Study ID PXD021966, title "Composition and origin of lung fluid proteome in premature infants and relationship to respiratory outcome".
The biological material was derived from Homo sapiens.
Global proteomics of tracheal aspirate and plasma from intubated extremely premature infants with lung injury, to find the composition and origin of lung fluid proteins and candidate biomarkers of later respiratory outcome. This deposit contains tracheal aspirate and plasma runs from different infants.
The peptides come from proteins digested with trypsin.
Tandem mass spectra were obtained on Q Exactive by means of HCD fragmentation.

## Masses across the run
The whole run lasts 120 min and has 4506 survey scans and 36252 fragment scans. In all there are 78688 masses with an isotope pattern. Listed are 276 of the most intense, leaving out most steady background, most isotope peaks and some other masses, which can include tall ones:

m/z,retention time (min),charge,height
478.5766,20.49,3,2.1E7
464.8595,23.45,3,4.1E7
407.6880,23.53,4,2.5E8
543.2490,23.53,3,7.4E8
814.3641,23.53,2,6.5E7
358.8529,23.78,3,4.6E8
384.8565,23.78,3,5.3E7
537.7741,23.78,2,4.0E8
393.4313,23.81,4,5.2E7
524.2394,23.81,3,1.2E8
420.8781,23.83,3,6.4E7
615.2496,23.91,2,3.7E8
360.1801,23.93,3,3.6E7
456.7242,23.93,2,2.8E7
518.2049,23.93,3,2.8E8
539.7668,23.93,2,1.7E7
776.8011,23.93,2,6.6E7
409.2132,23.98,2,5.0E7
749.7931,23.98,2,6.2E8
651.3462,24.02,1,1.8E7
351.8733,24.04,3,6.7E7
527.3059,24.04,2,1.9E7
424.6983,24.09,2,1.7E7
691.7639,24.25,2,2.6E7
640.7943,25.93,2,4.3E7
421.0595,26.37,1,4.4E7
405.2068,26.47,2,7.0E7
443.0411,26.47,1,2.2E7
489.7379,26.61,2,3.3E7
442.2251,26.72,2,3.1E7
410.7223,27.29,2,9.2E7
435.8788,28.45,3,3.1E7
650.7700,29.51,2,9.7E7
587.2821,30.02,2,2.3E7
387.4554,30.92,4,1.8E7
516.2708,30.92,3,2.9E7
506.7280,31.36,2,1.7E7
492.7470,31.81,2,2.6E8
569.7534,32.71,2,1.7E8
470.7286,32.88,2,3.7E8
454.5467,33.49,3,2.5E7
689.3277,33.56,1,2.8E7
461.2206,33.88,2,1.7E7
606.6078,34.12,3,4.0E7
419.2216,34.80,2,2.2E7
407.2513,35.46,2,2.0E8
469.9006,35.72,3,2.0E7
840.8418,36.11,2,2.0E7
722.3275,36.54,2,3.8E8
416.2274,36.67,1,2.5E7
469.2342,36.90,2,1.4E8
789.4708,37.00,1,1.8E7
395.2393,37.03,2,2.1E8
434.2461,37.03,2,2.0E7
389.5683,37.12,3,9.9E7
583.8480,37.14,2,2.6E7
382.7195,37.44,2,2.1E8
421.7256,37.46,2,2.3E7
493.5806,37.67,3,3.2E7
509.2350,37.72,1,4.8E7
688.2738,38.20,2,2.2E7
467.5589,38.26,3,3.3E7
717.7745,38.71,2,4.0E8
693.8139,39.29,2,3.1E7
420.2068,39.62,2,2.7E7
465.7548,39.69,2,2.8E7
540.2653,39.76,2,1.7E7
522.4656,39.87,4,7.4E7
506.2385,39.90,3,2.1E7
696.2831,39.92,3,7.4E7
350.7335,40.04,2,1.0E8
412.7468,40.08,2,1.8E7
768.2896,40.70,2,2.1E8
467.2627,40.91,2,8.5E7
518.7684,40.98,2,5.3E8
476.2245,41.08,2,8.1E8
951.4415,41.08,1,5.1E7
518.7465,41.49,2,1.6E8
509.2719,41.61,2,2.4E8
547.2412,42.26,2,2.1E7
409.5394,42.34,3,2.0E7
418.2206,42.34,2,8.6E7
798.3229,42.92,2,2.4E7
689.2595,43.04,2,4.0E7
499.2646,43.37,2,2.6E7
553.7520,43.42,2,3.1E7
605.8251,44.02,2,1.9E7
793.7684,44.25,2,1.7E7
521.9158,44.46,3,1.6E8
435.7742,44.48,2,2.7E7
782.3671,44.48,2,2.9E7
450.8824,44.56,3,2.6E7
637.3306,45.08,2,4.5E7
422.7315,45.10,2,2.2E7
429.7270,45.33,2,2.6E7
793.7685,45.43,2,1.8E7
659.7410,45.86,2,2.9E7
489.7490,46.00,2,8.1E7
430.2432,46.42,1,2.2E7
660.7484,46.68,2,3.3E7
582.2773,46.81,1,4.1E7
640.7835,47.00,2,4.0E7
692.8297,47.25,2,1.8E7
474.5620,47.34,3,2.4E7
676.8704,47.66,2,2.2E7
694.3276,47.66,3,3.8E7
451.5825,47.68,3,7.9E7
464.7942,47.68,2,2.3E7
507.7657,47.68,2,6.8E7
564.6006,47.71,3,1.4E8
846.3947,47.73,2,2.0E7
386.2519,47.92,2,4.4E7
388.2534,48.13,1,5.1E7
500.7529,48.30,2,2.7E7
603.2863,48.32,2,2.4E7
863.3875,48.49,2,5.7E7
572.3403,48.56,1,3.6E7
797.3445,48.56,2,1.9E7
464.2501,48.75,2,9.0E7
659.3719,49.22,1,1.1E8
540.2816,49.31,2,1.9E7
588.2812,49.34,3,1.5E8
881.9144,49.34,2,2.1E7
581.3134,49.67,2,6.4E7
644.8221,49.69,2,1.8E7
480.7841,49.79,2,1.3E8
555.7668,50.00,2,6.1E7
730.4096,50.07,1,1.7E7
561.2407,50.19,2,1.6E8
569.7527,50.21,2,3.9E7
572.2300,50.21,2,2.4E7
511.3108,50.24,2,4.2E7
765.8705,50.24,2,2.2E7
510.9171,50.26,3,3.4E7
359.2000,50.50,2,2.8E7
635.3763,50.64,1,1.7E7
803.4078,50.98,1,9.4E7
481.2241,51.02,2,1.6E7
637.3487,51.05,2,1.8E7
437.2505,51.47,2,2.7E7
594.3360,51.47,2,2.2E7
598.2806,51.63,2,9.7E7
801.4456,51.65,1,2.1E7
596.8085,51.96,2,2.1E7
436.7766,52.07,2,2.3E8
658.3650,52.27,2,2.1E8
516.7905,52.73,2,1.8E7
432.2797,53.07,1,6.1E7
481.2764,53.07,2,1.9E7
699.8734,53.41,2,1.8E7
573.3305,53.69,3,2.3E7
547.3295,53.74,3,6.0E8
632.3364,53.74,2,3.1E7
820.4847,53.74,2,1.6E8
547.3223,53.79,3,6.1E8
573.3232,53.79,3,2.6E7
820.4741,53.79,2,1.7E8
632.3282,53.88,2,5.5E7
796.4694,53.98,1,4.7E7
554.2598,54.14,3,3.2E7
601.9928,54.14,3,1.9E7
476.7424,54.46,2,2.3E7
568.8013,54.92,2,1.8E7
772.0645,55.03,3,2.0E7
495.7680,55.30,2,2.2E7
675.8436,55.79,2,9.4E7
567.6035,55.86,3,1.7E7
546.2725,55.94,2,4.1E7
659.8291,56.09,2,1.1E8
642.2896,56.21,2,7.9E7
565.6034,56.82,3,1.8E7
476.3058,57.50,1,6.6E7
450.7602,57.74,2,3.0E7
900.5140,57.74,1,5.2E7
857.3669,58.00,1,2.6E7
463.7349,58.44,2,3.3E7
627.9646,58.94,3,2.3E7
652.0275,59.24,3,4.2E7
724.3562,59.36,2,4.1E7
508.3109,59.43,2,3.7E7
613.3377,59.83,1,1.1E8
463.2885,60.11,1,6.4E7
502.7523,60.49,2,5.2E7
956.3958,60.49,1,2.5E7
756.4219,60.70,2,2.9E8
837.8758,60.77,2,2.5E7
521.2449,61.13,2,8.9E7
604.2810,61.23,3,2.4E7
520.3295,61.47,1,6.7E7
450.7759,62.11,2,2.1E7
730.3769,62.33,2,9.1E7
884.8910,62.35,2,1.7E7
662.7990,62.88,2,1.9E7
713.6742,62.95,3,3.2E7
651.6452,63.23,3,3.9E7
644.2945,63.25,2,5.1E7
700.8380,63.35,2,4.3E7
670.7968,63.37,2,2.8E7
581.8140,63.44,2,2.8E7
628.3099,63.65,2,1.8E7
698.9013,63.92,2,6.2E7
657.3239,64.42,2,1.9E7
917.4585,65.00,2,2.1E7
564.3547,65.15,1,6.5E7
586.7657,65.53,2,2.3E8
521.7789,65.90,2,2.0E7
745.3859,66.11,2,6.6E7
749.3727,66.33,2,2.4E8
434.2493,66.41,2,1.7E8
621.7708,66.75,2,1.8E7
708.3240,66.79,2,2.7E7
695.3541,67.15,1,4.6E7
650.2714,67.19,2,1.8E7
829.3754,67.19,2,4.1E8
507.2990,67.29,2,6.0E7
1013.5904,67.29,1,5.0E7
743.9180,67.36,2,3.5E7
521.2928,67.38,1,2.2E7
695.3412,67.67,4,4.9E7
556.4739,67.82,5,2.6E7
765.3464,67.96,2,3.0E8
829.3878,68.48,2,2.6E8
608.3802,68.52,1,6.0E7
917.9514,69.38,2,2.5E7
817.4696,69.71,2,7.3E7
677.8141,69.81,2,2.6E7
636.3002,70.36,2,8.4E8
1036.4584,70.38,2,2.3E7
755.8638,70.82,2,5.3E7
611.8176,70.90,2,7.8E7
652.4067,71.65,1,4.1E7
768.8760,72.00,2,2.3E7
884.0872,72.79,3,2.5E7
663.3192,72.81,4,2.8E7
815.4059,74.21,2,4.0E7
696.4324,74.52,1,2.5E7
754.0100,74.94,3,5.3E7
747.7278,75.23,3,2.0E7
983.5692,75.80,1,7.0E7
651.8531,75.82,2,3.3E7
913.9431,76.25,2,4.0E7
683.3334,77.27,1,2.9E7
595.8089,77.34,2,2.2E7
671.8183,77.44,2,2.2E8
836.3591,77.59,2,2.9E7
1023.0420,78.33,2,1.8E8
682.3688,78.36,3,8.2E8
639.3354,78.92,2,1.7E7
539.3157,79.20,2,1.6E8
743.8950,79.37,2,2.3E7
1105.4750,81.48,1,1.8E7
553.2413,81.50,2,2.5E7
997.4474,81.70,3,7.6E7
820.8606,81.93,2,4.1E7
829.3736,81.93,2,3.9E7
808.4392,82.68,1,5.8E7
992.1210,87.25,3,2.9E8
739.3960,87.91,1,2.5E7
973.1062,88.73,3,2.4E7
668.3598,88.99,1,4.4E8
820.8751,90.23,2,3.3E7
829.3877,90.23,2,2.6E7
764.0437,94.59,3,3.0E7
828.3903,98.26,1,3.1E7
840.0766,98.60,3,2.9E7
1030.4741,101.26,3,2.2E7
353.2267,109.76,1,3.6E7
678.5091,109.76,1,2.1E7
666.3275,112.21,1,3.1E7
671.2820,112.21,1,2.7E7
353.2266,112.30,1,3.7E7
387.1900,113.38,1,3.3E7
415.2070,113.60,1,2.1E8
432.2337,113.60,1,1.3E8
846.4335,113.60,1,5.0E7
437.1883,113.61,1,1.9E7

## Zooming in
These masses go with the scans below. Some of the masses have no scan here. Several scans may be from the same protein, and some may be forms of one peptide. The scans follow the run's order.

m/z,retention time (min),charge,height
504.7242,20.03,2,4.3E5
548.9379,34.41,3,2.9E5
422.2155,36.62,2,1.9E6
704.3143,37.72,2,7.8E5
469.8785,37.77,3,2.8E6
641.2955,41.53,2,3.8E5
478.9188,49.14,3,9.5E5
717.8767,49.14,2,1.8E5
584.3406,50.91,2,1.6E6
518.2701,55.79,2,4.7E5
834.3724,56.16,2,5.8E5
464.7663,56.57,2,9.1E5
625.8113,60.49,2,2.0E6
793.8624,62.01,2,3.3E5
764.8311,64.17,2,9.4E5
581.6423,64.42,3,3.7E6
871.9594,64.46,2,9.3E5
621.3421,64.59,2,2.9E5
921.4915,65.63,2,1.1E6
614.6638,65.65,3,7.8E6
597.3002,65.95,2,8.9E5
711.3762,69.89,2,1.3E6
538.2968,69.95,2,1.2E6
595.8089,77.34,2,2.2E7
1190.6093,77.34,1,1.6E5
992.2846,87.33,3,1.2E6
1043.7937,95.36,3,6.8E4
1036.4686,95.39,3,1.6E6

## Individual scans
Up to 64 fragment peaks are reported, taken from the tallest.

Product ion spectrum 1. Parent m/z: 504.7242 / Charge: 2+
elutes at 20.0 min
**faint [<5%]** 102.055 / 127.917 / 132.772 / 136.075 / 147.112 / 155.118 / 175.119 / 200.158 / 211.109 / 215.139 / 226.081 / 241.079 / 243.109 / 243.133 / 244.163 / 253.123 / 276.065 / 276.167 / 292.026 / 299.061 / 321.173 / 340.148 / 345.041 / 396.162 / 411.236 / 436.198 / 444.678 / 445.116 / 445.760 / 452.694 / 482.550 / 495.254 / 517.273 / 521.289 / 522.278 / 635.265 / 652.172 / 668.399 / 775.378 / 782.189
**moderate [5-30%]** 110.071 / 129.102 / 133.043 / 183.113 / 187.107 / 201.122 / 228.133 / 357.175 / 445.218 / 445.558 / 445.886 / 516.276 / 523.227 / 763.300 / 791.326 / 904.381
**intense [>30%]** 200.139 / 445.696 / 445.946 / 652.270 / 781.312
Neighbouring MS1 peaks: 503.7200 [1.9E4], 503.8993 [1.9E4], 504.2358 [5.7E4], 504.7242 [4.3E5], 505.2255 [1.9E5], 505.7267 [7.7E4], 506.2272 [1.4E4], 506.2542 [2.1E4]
Top hit: NLEESC(+57.02)TR
ID confidence: high, 99%
Explained peaks: 175.119 y1 | 276.167 y2 | 436.198 y3 | 523.227 y4 | 652.270 y5 | 781.312 y6 | 228.133 b2 | 357.175 b3 | 763.300 y6-H2O | 211.109 b2-NH3 | 340.148 b3-NH3 | 200.139 a2 | 215.139 int. LE-CO | 243.133 int. LE | 102.055 imm E | 133.043 imm C(cam)

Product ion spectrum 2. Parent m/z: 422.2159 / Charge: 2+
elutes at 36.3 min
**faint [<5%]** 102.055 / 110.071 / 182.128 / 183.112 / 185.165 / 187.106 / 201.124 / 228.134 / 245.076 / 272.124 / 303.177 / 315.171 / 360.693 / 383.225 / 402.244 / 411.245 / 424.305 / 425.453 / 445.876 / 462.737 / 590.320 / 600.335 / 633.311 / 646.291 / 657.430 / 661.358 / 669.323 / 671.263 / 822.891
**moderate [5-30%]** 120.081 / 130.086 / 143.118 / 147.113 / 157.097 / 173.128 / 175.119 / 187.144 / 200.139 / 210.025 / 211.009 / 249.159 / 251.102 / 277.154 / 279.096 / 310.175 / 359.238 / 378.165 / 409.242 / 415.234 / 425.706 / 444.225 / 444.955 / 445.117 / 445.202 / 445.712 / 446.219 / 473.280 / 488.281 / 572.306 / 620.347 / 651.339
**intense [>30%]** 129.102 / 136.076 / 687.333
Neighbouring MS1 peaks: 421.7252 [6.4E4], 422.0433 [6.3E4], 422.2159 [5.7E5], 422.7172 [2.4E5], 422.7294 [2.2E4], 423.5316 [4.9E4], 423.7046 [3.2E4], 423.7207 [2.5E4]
Top hit: GVDYVYK
ID confidence: high, 98%
Explained peaks: 147.113 y1 | 310.175 y2 | 409.242 y3 | 572.306 y4 | 687.333 y5 | 157.097 b2 | 272.124 b3 | 130.086 y1-NH3 | 669.323 y5-H2O | 129.102 a2 | 251.102 int. DY-CO | 279.096 int. DY | 378.165 int. VDY | 136.076 imm Y

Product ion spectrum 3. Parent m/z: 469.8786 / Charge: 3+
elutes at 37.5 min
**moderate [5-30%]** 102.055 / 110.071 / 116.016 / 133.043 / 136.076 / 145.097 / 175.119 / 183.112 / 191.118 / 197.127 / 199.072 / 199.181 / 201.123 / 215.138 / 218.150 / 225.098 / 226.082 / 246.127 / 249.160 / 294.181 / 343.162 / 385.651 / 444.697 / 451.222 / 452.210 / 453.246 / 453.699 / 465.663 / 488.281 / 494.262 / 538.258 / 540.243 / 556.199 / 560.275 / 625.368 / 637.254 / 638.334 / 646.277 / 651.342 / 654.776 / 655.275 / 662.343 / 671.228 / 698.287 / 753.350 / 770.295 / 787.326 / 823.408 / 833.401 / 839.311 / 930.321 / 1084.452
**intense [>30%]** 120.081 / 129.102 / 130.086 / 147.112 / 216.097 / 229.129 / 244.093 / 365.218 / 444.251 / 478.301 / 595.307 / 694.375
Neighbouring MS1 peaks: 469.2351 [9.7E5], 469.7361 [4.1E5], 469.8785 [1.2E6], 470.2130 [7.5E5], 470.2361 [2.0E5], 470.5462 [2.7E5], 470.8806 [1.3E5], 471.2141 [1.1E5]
Top hit: VSHSEDDC(+57.02)LAFK
ID confidence: high, 99%
Explained peaks: 147.112 y1 | 294.181 y2 | 365.218 y3 | 183.112 y3^2+ | 478.301 y4 | 638.334 y5 | 753.350 y6 | 1084.452 y9 | 654.776 y11^2+ | 540.243 b5 | 655.275 b6 | 770.295 b7 | 385.651 b7^2+ | 930.321 b8 | 465.663 b8^2+ | 129.102 y1-H2O | 130.086 y1-NH3 | 646.277 y11-NH3^2+ | 637.254 b6-H2O | 102.055 imm E | 110.071 imm H | 120.081 imm F | 133.043 imm C(cam)

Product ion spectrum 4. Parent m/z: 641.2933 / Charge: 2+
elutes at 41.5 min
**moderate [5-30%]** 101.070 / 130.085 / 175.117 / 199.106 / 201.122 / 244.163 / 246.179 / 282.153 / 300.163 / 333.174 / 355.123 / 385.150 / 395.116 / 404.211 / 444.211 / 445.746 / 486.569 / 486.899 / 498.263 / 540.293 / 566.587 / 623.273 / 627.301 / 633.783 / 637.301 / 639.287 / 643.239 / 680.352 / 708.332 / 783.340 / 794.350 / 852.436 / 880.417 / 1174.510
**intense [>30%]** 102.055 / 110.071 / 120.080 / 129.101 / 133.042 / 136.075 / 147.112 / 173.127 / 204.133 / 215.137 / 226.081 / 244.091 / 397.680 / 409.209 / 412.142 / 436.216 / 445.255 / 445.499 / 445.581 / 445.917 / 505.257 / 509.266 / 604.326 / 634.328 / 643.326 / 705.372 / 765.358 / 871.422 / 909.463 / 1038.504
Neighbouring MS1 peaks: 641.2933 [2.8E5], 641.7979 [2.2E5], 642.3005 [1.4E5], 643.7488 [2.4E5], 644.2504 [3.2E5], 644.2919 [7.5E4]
Top hit: ENEGFTVTAEGK
ID confidence: high, 99%
Explained peaks: 147.112 y1 | 204.133 y2 | 333.174 y3 | 404.211 y4 | 505.257 y5 | 604.326 y6 | 705.372 y7 | 852.436 y8 | 909.463 y9 | 1038.504 y10 | 244.091 b2 | 129.101 y1-H2O | 130.085 y1-NH3 | 226.081 b2-H2O | 355.123 b3-H2O | 412.142 b4-H2O | 102.055 a1 | 120.080 imm F

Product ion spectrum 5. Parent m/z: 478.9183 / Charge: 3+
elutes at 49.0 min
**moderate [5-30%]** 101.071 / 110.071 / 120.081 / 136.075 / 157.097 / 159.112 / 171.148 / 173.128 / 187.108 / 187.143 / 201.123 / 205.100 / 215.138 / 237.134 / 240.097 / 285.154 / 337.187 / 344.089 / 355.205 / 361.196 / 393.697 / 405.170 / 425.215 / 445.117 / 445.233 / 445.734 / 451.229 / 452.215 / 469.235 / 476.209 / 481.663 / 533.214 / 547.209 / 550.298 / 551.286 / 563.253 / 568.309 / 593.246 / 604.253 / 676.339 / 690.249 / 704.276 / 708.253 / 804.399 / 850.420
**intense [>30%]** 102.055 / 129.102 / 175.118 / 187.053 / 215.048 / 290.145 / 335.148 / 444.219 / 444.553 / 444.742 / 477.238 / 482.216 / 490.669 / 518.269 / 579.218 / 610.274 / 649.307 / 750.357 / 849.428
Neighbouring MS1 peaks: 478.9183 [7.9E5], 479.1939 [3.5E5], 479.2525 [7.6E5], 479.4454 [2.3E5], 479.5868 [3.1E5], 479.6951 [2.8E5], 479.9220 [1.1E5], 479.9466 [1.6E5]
Top hit: QGTLSVVTMYHAK
ID confidence: fairly high, 90%
Explained peaks: 355.205 y3 | 518.269 y4 | 649.307 y5 | 750.357 y6 | 849.428 y7 | 425.215 y7^2+ | 129.102 y1-H2O | 201.123 y2-NH3 | 469.235 b5-H2O | 568.309 b6-H2O | 101.071 a1 | 533.214 int. TMYH | 110.071 imm H | 136.075 imm Y

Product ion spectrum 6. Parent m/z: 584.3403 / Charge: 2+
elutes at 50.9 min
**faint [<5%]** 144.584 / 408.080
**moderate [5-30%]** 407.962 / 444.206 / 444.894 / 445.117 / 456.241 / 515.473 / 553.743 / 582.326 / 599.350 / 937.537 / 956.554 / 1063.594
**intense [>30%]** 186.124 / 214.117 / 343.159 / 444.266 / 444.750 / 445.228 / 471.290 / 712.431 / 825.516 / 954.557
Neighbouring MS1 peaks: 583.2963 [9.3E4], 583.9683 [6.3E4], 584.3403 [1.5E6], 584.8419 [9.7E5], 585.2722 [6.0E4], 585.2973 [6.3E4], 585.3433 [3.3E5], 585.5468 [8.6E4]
Top hit: NVELIQPGAVK
ID confidence: high, 99%
Explained peaks: 471.290 y5 | 599.350 y6 | 712.431 y7 | 825.516 y8 | 954.557 y9 | 214.117 b2 | 343.159 b3 | 456.241 b4 | 582.326 y6-NH3 | 937.537 y9-NH3 | 186.124 a2

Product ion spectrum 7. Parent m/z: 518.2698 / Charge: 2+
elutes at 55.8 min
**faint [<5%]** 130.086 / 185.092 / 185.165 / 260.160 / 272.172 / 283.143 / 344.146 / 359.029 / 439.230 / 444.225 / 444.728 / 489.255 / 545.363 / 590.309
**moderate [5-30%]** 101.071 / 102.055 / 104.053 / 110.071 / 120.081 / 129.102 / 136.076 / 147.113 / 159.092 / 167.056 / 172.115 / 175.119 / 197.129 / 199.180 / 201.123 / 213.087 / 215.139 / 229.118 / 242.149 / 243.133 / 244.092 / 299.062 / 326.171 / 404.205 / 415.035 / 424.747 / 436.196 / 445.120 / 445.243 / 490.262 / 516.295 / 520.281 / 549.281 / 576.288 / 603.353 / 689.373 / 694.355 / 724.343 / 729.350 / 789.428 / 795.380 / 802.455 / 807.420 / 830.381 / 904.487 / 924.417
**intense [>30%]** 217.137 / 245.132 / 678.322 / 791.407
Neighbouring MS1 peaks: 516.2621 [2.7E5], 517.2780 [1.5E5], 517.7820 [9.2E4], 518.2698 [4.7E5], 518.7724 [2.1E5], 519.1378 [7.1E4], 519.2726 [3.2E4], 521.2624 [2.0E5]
Top hit: MILEIC(+57.02)TR
ID confidence: high, 99%
Explained peaks: 175.119 y1 | 436.196 y3 | 549.281 y4 | 678.322 y5 | 791.407 y6 | 904.487 y7 | 245.132 b2 | 217.137 a2 | 102.055 imm E | 104.053 imm M

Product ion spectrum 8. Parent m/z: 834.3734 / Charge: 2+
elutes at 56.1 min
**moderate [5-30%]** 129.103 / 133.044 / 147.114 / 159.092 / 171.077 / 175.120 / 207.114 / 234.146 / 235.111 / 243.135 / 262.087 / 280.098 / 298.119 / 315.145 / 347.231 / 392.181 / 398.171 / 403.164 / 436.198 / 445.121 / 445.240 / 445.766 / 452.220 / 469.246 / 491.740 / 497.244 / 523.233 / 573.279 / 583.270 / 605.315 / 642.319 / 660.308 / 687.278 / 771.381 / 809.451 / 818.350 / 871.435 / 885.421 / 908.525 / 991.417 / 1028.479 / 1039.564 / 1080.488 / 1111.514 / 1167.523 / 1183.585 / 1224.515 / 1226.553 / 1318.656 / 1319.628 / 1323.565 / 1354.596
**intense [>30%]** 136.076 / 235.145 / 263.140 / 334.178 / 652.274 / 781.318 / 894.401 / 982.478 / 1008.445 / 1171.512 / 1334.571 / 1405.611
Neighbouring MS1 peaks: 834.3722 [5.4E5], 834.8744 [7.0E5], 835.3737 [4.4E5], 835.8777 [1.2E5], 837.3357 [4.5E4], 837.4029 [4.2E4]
Against scan 1, the neutral mass is about 659.30 Da heavier. Recurring here: that scan's y1, y3, y4, y5 and y6.
Top hit: VYAYYNLEESC(+57.02)TR
ID confidence: high, 99%
Explained peaks: 175.120 y1 | 436.198 y3 | 523.233 y4 | 652.274 y5 | 781.318 y6 | 894.401 y7 | 1008.445 y8 | 1171.512 y9 | 1334.571 y10 | 1405.611 y11 | 263.140 b2 | 334.178 b3 | 497.244 b4 | 660.308 b5 | 991.417 y8-NH3 | 235.145 a2 | 469.246 a4 | 207.114 int. YA-CO | 235.111 int. YA | 243.135 int. LE | 262.087 int. C(+57.02)T | 398.171 int. YAY | 133.044 imm C(cam) | 136.076 imm Y

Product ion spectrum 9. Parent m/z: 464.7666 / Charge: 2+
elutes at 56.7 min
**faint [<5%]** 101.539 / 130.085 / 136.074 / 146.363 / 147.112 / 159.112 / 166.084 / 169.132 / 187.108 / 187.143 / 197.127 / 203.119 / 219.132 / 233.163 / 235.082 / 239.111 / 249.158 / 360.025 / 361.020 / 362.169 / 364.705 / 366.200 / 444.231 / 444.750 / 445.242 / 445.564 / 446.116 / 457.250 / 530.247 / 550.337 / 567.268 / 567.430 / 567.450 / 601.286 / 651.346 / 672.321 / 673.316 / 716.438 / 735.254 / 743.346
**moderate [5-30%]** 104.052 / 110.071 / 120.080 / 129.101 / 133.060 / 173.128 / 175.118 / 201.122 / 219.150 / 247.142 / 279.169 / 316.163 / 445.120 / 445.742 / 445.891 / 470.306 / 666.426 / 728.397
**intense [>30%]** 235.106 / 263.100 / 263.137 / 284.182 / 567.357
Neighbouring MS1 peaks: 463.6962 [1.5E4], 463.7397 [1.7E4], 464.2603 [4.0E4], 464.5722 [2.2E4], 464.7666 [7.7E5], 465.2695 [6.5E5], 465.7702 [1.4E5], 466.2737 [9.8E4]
Top hit: DFVPPVVR
ID confidence: fairly high, 90%
Explained peaks: 175.118 y1 | 470.306 y4 | 567.357 y5 | 284.182 y5^2+ | 666.426 y6 | 263.100 b2 | 362.169 b3 | 235.106 a2 | 169.132 int. VP-CO | 197.127 int. VP | 219.150 int. FV-CO | 247.142 int. FV | 120.080 imm F

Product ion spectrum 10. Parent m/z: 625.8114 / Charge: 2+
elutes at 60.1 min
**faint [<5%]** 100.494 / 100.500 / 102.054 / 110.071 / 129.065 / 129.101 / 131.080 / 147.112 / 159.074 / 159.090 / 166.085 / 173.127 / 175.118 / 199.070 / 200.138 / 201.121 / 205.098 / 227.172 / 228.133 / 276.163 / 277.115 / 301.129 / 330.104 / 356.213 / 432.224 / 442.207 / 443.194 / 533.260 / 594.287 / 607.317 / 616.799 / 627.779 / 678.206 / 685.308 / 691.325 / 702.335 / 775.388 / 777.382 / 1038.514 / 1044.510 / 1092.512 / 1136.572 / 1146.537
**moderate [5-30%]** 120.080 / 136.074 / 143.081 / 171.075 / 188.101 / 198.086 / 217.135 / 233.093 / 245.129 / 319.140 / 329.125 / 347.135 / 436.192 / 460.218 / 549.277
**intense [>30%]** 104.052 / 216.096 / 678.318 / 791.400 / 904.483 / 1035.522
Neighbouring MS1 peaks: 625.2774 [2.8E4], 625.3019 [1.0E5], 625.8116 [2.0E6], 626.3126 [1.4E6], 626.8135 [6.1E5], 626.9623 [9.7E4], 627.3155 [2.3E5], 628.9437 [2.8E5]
Against scan 7, the neutral mass is about 215.08 Da heavier. Shared peaks include scan 7's y1, y3, y4, y5, y6 and y7. Shifted by that mass: that scan's b2 to 460.218 (b4 here).
Top hit: NTMILEIC(+57.02)TR
ID confidence: high, 99%
Explained peaks: 175.118 y1 | 276.163 y2 | 436.192 y3 | 549.277 y4 | 678.318 y5 | 791.400 y6 | 904.483 y7 | 1035.522 y8 | 1136.572 y9 | 216.096 b2 | 347.135 b3 | 460.218 b4 | 198.086 b2-H2O | 199.070 b2-NH3 | 329.125 b3-H2O | 442.207 b4-H2O | 443.194 b4-NH3 | 188.101 a2 | 319.140 a3 | 432.224 a4 | 616.799 precursor-H2O^2+ | 205.098 int. TM-CO | 217.135 int. MI-CO | 227.172 int. IL | 233.093 int. TM | 245.129 int. MI | 356.213 int. ILE | 102.054 imm E | 104.052 imm M

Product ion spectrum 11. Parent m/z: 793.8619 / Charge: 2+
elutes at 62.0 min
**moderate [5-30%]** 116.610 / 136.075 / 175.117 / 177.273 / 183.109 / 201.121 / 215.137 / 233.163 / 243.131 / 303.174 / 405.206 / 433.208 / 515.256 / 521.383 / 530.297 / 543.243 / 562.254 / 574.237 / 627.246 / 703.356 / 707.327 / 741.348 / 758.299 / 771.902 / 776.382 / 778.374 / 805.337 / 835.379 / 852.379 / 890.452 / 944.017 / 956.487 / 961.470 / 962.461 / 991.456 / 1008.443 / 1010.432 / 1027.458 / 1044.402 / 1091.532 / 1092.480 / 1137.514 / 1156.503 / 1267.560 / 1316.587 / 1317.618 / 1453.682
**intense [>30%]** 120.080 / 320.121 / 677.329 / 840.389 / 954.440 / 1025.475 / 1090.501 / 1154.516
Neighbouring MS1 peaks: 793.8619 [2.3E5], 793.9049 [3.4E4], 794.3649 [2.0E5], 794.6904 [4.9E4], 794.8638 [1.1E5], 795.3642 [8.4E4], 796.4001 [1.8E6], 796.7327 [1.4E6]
Top hit: GDFLEANYM(+15.99)NLQR
ID confidence: high, 99%
Explained peaks: 175.117 y1 | 303.174 y2 | 530.297 y4 | 677.329 y5 | 840.389 y6 | 954.440 y7 | 1025.475 y8 | 1154.516 y9 | 320.121 b3 | 433.208 b4 | 562.254 b5 | 961.470 y8-CH4SO | 1008.443 y8-NH3 | 405.206 a4 | 215.137 int. LE-CO | 243.131 int. LE | 120.080 imm F | 136.075 imm Y

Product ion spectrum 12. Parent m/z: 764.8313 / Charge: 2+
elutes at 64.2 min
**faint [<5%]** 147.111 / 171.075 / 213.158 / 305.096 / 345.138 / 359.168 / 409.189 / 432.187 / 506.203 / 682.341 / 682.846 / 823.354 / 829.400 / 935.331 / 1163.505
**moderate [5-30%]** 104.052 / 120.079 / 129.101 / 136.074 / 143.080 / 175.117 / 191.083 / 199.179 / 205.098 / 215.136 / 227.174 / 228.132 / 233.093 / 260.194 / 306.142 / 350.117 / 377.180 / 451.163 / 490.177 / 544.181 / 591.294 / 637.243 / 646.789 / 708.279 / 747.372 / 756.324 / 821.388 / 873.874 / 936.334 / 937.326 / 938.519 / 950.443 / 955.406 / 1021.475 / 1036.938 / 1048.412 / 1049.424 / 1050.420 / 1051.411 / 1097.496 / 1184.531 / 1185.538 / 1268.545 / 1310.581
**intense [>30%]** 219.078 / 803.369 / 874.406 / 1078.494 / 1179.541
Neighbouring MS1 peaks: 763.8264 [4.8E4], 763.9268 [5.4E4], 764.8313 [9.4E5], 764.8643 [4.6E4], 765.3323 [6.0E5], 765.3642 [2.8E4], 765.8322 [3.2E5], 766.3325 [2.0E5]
Top hit: SMMTGFAPDTDDLK
ID confidence: high, 99%
Explained peaks: 147.111 y1 | 260.194 y2 | 591.294 y5 | 803.369 y7 | 874.406 y8 | 1021.475 y9 | 1078.494 y10 | 1179.541 y11 | 1310.581 y12 | 219.078 b2 | 350.117 b3 | 451.163 b4 | 129.101 y1-H2O | 646.789 y12-H2O^2+ | 490.177 b5-H2O | 637.243 b6-H2O | 708.279 b7-H2O | 191.083 a2 | 205.098 int. MT-CO | 233.093 int. MT | 306.142 int. TGF | 377.180 int. TGFA | 544.181 int. PDTDD | 104.052 imm M | 120.079 imm F

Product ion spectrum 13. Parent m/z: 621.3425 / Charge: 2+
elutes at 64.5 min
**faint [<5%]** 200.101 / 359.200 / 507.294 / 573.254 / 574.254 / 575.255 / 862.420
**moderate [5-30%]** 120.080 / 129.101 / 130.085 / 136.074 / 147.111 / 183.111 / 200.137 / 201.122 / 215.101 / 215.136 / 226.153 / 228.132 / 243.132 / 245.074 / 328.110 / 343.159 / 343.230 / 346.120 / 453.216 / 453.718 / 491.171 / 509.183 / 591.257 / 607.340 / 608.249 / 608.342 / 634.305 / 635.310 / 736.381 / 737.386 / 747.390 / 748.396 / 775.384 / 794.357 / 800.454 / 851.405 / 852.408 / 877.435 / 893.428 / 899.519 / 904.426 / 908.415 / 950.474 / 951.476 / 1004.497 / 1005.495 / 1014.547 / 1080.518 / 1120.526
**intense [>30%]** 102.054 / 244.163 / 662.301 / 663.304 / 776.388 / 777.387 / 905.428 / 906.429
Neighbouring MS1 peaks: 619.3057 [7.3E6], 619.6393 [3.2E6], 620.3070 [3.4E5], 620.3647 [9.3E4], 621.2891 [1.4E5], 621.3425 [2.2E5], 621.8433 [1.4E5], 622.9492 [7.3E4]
Top hit: NLDVSLQLPSR
ID confidence: very low, 30%
Lower-ranked matches: NLDVSIQLPSR, very low, 30%; anything else, low, 40%
The I/L forms fit the peaks equally well.
Explained peaks (first sequence): 359.200 y3 | 800.454 y7 | 899.519 y8 | 1014.547 y9 | 228.132 b2 | 343.159 b3 | 200.137 a2

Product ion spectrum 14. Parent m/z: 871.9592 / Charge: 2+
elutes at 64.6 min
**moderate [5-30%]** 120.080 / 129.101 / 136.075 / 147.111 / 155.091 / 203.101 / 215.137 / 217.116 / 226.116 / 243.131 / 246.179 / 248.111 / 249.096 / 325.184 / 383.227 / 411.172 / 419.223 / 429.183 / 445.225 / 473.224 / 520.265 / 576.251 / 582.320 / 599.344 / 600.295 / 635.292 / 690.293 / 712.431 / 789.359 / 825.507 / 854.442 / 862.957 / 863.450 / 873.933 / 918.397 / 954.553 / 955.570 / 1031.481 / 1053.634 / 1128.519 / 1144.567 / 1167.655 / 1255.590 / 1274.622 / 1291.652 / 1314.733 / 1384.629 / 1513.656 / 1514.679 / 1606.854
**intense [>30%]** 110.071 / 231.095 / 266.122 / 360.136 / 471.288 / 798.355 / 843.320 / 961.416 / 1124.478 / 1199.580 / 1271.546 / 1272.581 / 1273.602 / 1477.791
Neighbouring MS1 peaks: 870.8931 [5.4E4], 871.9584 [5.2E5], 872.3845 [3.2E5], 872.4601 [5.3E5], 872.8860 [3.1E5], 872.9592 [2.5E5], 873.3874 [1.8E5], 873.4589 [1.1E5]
Against scan 6, this peptide measures about 575.24 Da heavier. The peaks in common include that scan's y5, y6, y7, y8 and y9. Moved by the same mass: that scan's b2 to 789.359 (b6 here), b3 to 918.397 (b7 here), b4 to 1031.481 (b8 here).
Top hit: HQYFNVELIQPGAVK
ID confidence: high, 99%
Explained peaks: 147.111 y1 | 246.179 y2 | 471.288 y5 | 599.344 y6 | 712.431 y7 | 825.507 y8 | 954.553 y9 | 1167.655 y11 | 1314.733 y12 | 1477.791 y13 | 266.122 b2 | 429.183 b3 | 576.251 b4 | 690.293 b5 | 789.359 b6 | 918.397 b7 | 1031.481 b8 | 1144.567 b9 | 129.101 y1-H2O | 582.320 y6-NH3 | 248.111 b2-H2O | 249.096 b2-NH3 | 411.172 b3-H2O | 1255.590 b10-NH3 | 862.957 precursor-H2O^2+ | 863.450 precursor-NH3^2+ | 215.137 int. EL-CO | 226.116 int. QP | 243.131 int. EL | 325.184 int. PGAV | 110.071 imm H | 120.080 imm F | 136.075 imm Y

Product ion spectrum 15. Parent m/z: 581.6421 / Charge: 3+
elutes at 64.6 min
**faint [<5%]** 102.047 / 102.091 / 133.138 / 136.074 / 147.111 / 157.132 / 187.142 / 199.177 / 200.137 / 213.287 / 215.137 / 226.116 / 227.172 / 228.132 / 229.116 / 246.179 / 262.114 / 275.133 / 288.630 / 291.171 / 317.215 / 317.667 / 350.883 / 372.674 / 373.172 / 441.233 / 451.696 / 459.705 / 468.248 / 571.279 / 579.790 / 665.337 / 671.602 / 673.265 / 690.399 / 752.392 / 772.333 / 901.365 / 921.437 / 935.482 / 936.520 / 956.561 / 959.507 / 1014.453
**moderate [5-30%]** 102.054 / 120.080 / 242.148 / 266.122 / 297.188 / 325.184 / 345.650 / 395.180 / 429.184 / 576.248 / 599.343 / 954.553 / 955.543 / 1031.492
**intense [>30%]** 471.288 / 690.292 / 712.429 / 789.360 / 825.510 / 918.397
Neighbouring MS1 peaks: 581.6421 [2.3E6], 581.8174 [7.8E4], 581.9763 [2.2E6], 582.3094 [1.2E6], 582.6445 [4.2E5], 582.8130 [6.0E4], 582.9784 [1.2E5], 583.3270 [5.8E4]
Same neutral mass as scan 14, at another charge and at about the same time. The peaks in common include that scan's b8, y1, y2, y5, y6, y7, y8 and y9.
Top hit: HQYFNVELIQPGAVK
ID confidence: high, 99%
Explained peaks: 147.111 y1 | 246.179 y2 | 317.215 y3 | 471.288 y5 | 599.343 y6 | 712.429 y7 | 825.510 y8 | 954.553 y9 | 266.122 b2 | 429.184 b3 | 576.248 b4 | 288.630 b4^2+ | 690.292 b5 | 345.650 b5^2+ | 789.360 b6 | 395.180 b6^2+ | 918.397 b7 | 459.705 b7^2+ | 1031.492 b8 | 673.265 b5-NH3 | 772.333 b6-NH3 | 901.365 b7-NH3 | 1014.453 b8-NH3 | 199.177 int. LI-CO | 226.116 int. QP | 227.172 int. LI | 228.132 int. GAV | 229.116 int. VE | 242.148 int. IQ | 262.114 int. FN | 325.184 int. PGAV | 102.054 imm E | 120.080 imm F | 136.074 imm Y

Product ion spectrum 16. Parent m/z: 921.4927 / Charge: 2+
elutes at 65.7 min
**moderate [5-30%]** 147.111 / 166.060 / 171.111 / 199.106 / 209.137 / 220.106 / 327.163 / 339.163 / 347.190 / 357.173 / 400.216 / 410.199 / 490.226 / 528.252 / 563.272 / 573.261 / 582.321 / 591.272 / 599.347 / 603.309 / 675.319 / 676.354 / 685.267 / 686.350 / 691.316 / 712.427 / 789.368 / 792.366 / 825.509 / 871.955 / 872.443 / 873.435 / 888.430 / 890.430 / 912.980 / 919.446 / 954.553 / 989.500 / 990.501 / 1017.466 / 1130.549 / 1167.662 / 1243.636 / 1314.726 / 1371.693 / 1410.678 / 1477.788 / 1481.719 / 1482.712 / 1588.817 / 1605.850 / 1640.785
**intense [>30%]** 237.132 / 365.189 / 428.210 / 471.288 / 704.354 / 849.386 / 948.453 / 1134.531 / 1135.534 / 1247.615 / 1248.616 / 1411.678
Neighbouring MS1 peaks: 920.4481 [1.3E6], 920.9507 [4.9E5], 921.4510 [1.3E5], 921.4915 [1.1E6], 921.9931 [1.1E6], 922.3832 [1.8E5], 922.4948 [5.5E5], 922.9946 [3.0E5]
Relative to scan 15, this peptide measures about 99.07 Da heavier. Recurring here: scan 15's y1, y5, y6, y7, y8 and y9. Shifted by that mass: that scan's b2 to 365.189 (b3 here), b3 to 528.252 (b4 here), b4 to 675.319 (b5 here), b6 to 888.430 (b7 here), b7 to 1017.466 (b8 here).
Top hit: VHQYFNVELIQPGAVK
ID confidence: high, 99%
Explained peaks: 147.111 y1 | 471.288 y5 | 599.347 y6 | 712.427 y7 | 825.509 y8 | 954.553 y9 | 1167.662 y11 | 1314.726 y12 | 1477.788 y13 | 1605.850 y14 | 871.955 y15^2+ | 237.132 b2 | 365.189 b3 | 528.252 b4 | 675.319 b5 | 888.430 b7 | 1017.466 b8 | 1130.549 b9 | 1243.636 b10 | 1371.693 b11 | 686.350 b11^2+ | 582.321 y6-NH3 | 1588.817 y14-NH3 | 209.137 a2 | 912.980 precursor-NH3^2+ | 490.226 int. FNVE

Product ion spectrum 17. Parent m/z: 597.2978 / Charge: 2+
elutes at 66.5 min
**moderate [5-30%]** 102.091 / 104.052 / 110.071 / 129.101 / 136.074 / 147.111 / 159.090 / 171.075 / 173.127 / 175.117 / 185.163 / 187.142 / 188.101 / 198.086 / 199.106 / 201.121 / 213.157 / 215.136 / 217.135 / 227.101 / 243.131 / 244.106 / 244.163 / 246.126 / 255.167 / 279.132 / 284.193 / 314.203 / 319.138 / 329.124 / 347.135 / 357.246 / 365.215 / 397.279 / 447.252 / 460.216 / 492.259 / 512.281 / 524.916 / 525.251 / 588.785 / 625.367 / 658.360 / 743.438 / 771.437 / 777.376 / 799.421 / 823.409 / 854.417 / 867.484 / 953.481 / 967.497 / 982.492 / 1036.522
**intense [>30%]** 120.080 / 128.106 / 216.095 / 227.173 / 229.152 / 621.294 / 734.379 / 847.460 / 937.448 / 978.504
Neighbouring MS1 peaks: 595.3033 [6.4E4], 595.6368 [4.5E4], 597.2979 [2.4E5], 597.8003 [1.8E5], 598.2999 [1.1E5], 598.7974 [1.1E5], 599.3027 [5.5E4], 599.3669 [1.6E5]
Relative to scan 10, this peptide measures about 57.03 Da lighter. Recurring here: that scan's b2, b3, b4 and y1. Shifted by that mass: that scan's y4 to 492.259, y5 to 621.294, y6 to 734.379, y7 to 847.460, y8 to 978.504.
Top hit: NTMILEICTR
ID confidence: high, 99%
Explained peaks: 175.117 y1 | 492.259 y4 | 621.294 y5 | 734.379 y6 | 847.460 y7 | 978.504 y8 | 216.095 b2 | 347.135 b3 | 460.216 b4 | 198.086 b2-H2O | 329.124 b3-H2O | 188.101 a2 | 319.138 a3 | 588.785 precursor-NH3^2+ | 104.052 imm M

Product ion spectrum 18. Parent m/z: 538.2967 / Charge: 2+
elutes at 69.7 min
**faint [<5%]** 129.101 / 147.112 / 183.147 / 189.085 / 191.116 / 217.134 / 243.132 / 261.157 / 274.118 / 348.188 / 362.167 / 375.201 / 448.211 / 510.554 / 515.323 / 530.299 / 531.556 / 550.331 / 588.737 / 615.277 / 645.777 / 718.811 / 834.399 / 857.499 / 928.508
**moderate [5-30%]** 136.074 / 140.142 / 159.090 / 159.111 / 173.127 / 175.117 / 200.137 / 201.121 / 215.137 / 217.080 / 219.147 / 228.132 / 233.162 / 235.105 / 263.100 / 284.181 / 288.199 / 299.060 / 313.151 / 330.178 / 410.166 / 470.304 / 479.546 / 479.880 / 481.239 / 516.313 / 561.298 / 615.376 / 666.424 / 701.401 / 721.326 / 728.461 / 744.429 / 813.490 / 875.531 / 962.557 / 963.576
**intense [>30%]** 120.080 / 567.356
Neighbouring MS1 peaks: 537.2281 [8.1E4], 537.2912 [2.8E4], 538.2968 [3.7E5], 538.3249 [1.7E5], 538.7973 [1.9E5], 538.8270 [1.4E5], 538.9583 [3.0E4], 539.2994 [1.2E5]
Compared with scan 9, this peptide measures about 147.06 Da heavier. Shared peaks include scan 9's y1, y4, y5, y5^2+ and y6. Shifted by that mass: scan 9's b2 to 410.166 (b3 here).
Top hit: FDFVPPVVR
ID confidence: high, 99%
Explained peaks: 175.117 y1 | 470.304 y4 | 567.356 y5 | 284.181 y5^2+ | 666.424 y6 | 813.490 y7 | 928.508 y8 | 263.100 b2 | 410.166 b3 | 550.331 y5-NH3 | 235.105 a2 | 362.167 int. DFV | 120.080 imm F

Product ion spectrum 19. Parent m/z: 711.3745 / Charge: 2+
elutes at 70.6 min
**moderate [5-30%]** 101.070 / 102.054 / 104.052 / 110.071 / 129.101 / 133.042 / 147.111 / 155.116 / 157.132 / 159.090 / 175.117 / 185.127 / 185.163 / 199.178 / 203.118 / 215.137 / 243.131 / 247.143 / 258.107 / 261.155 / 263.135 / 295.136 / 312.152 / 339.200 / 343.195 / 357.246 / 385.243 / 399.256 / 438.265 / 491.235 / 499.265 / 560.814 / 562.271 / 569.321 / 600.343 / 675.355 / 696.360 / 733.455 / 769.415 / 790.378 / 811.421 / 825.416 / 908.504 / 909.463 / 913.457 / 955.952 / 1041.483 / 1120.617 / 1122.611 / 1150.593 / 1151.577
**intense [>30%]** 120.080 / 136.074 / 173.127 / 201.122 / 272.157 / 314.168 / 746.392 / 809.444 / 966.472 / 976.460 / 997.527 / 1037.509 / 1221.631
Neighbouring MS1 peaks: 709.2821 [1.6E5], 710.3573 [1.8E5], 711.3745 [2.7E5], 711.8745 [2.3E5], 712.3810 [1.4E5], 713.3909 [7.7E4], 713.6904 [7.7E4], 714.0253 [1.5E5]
Top hit: TVAIAGYALAQMGR
ID confidence: high, 99%
Explained peaks: 175.117 y1 | 491.235 y4 | 562.271 y5 | 675.355 y6 | 746.392 y7 | 966.472 y9 | 1037.509 y10 | 1150.593 y11 | 1221.631 y12 | 201.122 b2 | 272.157 b3 | 385.243 b4 | 438.265 b5-H2O | 173.127 a2 | 357.246 a4 | 157.132 int. AI-CO | 185.127 int. AI | 101.070 imm Q | 104.052 imm M | 136.074 imm Y

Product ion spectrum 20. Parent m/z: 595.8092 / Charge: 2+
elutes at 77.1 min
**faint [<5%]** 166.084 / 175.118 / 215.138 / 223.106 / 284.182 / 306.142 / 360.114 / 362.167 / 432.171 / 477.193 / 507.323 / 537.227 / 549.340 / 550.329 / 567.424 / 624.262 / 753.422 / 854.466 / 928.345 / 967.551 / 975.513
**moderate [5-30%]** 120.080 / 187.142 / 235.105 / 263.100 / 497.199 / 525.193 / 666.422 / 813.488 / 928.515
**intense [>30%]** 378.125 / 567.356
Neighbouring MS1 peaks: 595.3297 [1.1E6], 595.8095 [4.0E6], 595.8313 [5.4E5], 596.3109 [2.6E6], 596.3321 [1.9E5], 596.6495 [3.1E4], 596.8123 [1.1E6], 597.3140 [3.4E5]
Relative to scan 18, the neutral mass is about 115.03 Da heavier. Shared peaks include that scan's y1, y5, y5^2+, y6, y7 and y8. Moved by the same mass: scan 18's b2 to 378.125 (b3 here), b3 to 525.193 (b4 here).
Top hit: DFDFVPPVVR
ID confidence: high, 99%
Explained peaks: 175.118 y1 | 567.356 y5 | 284.182 y5^2+ | 666.422 y6 | 813.488 y7 | 928.515 y8 | 263.100 b2 | 378.125 b3 | 525.193 b4 | 624.262 b5 | 550.329 y5-NH3 | 360.114 b3-H2O | 235.105 a2 | 497.199 a4 | 362.167 int. DFV | 120.080 imm F

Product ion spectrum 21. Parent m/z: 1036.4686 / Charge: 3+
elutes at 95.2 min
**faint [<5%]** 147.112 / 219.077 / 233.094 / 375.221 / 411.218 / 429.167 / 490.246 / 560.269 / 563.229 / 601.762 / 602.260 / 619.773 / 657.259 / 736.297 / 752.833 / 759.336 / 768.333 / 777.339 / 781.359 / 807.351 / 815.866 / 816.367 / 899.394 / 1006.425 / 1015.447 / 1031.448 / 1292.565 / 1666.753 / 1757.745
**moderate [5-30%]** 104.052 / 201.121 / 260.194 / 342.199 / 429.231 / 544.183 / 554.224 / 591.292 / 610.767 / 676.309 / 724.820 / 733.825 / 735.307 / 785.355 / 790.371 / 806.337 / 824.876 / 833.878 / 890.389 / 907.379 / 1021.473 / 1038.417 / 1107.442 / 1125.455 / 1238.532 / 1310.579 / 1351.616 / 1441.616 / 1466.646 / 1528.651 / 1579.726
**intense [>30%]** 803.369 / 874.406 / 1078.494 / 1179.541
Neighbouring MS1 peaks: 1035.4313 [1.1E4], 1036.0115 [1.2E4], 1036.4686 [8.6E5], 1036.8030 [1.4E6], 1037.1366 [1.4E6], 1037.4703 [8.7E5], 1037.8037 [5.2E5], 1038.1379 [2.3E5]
Relative to scan 12, this peptide measures about 1578.74 Da heavier. Shared peaks include that scan's y2, y5, y7, y8, y9, y10, y11 and y12.
Top hit: YRGDQDATMSILDISMMTGFAPDTDDLK
ID confidence: high, 99%
Explained peaks: 147.112 y1 | 260.194 y2 | 375.221 y3 | 490.246 y4 | 591.292 y5 | 803.369 y7 | 874.406 y8 | 1021.473 y9 | 1078.494 y10 | 1179.541 y11 | 1310.579 y12 | 1441.616 y13 | 1528.651 y14 | 735.307 b6 | 806.337 b7 | 907.379 b8 | 1038.417 b9 | 1125.455 b10 | 563.229 b10^2+ | 1238.532 b11 | 619.773 b11^2+ | 1351.616 b12 | 676.309 b12^2+ | 1466.646 b13 | 733.825 b13^2+ | 1579.726 b14 | 790.371 b14^2+ | 1666.753 b15 | 833.878 b15^2+ | 899.394 b16^2+ | 1015.447 b18^2+ | 785.355 y7-H2O | 1292.565 y12-H2O | 602.260 b5-H2O | 1107.442 b10-H2O | 554.224 b10-H2O^2+ | 610.767 b11-H2O^2+ | 724.820 b13-H2O^2+ | 781.359 b14-H2O^2+ | 824.876 b15-H2O^2+ | 890.389 b16-H2O^2+ | 201.121 int. SI | 219.077 int. MS | 233.094 int. TM | 342.199 int. ILD | 429.231 int. SILD | 544.183 int. PDTDD | 104.052 imm M

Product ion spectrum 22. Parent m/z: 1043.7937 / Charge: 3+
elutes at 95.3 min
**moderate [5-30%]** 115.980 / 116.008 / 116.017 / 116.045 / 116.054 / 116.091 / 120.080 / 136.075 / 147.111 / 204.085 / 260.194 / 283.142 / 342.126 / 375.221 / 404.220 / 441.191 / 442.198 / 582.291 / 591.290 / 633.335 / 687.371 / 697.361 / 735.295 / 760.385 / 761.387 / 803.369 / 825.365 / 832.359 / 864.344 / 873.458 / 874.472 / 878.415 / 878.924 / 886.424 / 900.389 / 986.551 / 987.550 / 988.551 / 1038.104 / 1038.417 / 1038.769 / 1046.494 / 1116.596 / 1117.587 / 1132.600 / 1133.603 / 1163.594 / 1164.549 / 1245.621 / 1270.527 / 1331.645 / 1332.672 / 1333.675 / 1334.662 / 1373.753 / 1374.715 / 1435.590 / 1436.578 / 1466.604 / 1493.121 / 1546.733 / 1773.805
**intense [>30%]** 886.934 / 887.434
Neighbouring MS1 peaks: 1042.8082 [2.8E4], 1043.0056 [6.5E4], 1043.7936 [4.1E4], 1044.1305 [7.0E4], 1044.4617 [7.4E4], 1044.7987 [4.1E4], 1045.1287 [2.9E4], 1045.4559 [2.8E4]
Top hit: YRGDQDATMSILDISMMTGFAPDTDDLK plus a sodium ion in place of a proton (+21.982 Da), site not determined
ID confidence: low, 40%
Lower-ranked matches: anything else, low, 60%
Explained peaks: 147.111 y1 | 260.194 y2 | 375.221 y3 | 591.290 y5 | 825.365 y7 | 832.359 y15^2+ | 735.295 b6 | 1038.417 b9 | 1435.590 b26^2+ | 1038.104 precursor-NH3^3+ | 120.080 imm F | 136.075 imm Y

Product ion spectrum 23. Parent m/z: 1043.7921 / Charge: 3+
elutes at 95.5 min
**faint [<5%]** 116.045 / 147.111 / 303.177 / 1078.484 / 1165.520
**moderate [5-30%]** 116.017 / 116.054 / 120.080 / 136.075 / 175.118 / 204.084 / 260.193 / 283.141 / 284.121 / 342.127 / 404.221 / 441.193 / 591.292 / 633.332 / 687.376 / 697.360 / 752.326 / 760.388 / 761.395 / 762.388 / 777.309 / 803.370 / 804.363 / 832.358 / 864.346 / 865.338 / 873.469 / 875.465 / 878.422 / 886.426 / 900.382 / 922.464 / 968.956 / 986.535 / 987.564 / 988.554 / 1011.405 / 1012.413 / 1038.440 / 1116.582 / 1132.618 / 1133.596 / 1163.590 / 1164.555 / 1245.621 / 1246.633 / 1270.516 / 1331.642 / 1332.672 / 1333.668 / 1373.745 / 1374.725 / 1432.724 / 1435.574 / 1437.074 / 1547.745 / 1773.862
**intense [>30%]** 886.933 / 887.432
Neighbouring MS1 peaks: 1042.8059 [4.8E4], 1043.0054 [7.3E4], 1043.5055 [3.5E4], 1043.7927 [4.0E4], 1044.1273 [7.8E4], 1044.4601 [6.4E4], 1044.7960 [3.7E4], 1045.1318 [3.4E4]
Top hit: YRGDQDATMSILDISMMTGFAPDTDDLK with a sodium ion in place of a proton (+21.982 Da); the site is not settled
ID confidence: low, 40%
Lower-ranked matches: anything else, low, 60%
Explained peaks: 147.111 y1 | 260.193 y2 | 591.292 y5 | 803.370 y7 | 1078.484 y10 | 1435.574 b26^2+ | 120.080 imm F | 136.075 imm Y

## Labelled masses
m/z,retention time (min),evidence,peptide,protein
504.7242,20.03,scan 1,NLEESC(+57.02)TR,C3
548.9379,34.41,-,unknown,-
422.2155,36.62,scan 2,GVDYVYK,C3
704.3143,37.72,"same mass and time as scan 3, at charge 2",VSHSEDDC(+57.02)LAFK,C3
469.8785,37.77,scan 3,VSHSEDDC(+57.02)LAFK,C3
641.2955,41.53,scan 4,ENEGFTVTAEGK,C3
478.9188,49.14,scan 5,QGTLSVVTMYHAK,C3
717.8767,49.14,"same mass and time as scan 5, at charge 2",QGTLSVVTMYHAK,C3
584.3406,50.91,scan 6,NVELIQPGAVK,C3
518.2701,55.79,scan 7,MILEIC(+57.02)TR,C3
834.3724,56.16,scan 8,VYAYYNLEESC(+57.02)TR,C3
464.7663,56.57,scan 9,DFVPPVVR,C3
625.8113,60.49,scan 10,NTMILEIC(+57.02)TR,C3
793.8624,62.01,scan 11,GDFLEANYM(+15.99)NLQR,C3
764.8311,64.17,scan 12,SMMTGFAPDTDDLK,C3
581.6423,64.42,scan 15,HQYFNVELIQPGAVK,C3
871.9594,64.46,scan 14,HQYFNVELIQPGAVK,C3
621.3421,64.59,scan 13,NLDVSLQLPSR (only a guess),"C3, if the peptide is right"
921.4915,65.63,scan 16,VHQYFNVELIQPGAVK,C3
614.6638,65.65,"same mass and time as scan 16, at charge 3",VHQYFNVELIQPGAVK,C3
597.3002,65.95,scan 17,NTMILEICTR,C3
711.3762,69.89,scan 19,TVAIAGYALAQMGR,C3
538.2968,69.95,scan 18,FDFVPPVVR,C3
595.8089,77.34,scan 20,DFDFVPPVVR,C3
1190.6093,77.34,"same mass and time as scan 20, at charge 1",DFDFVPPVVR,C3
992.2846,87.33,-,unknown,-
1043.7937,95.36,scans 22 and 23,"YRGDQDATMSILDISMMTGFAPDTDDLK plus a sodium ion in place of a proton (+21.982 Da), site not determined (only a guess)","C3, if the peptide is right"
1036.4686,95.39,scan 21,YRGDQDATMSILDISMMTGFAPDTDDLK,C3

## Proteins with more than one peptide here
- Scans 1, 2, 3, 4, 5, 6, 7, 8, 9, 10, 11, 12, 14, 15, 16, 17, 18, 19, 20 and 21: 18 peptides of Complement C3 (C3, P01024). These scans cover residues 1173-1185, 1188-1201, 1245-1254, 1326-1337, 1339-1351, 1382-1419, 1451-1491 and 1540-1546 of its 1663 residues. Scans 13, 22 and 23 may belong here too.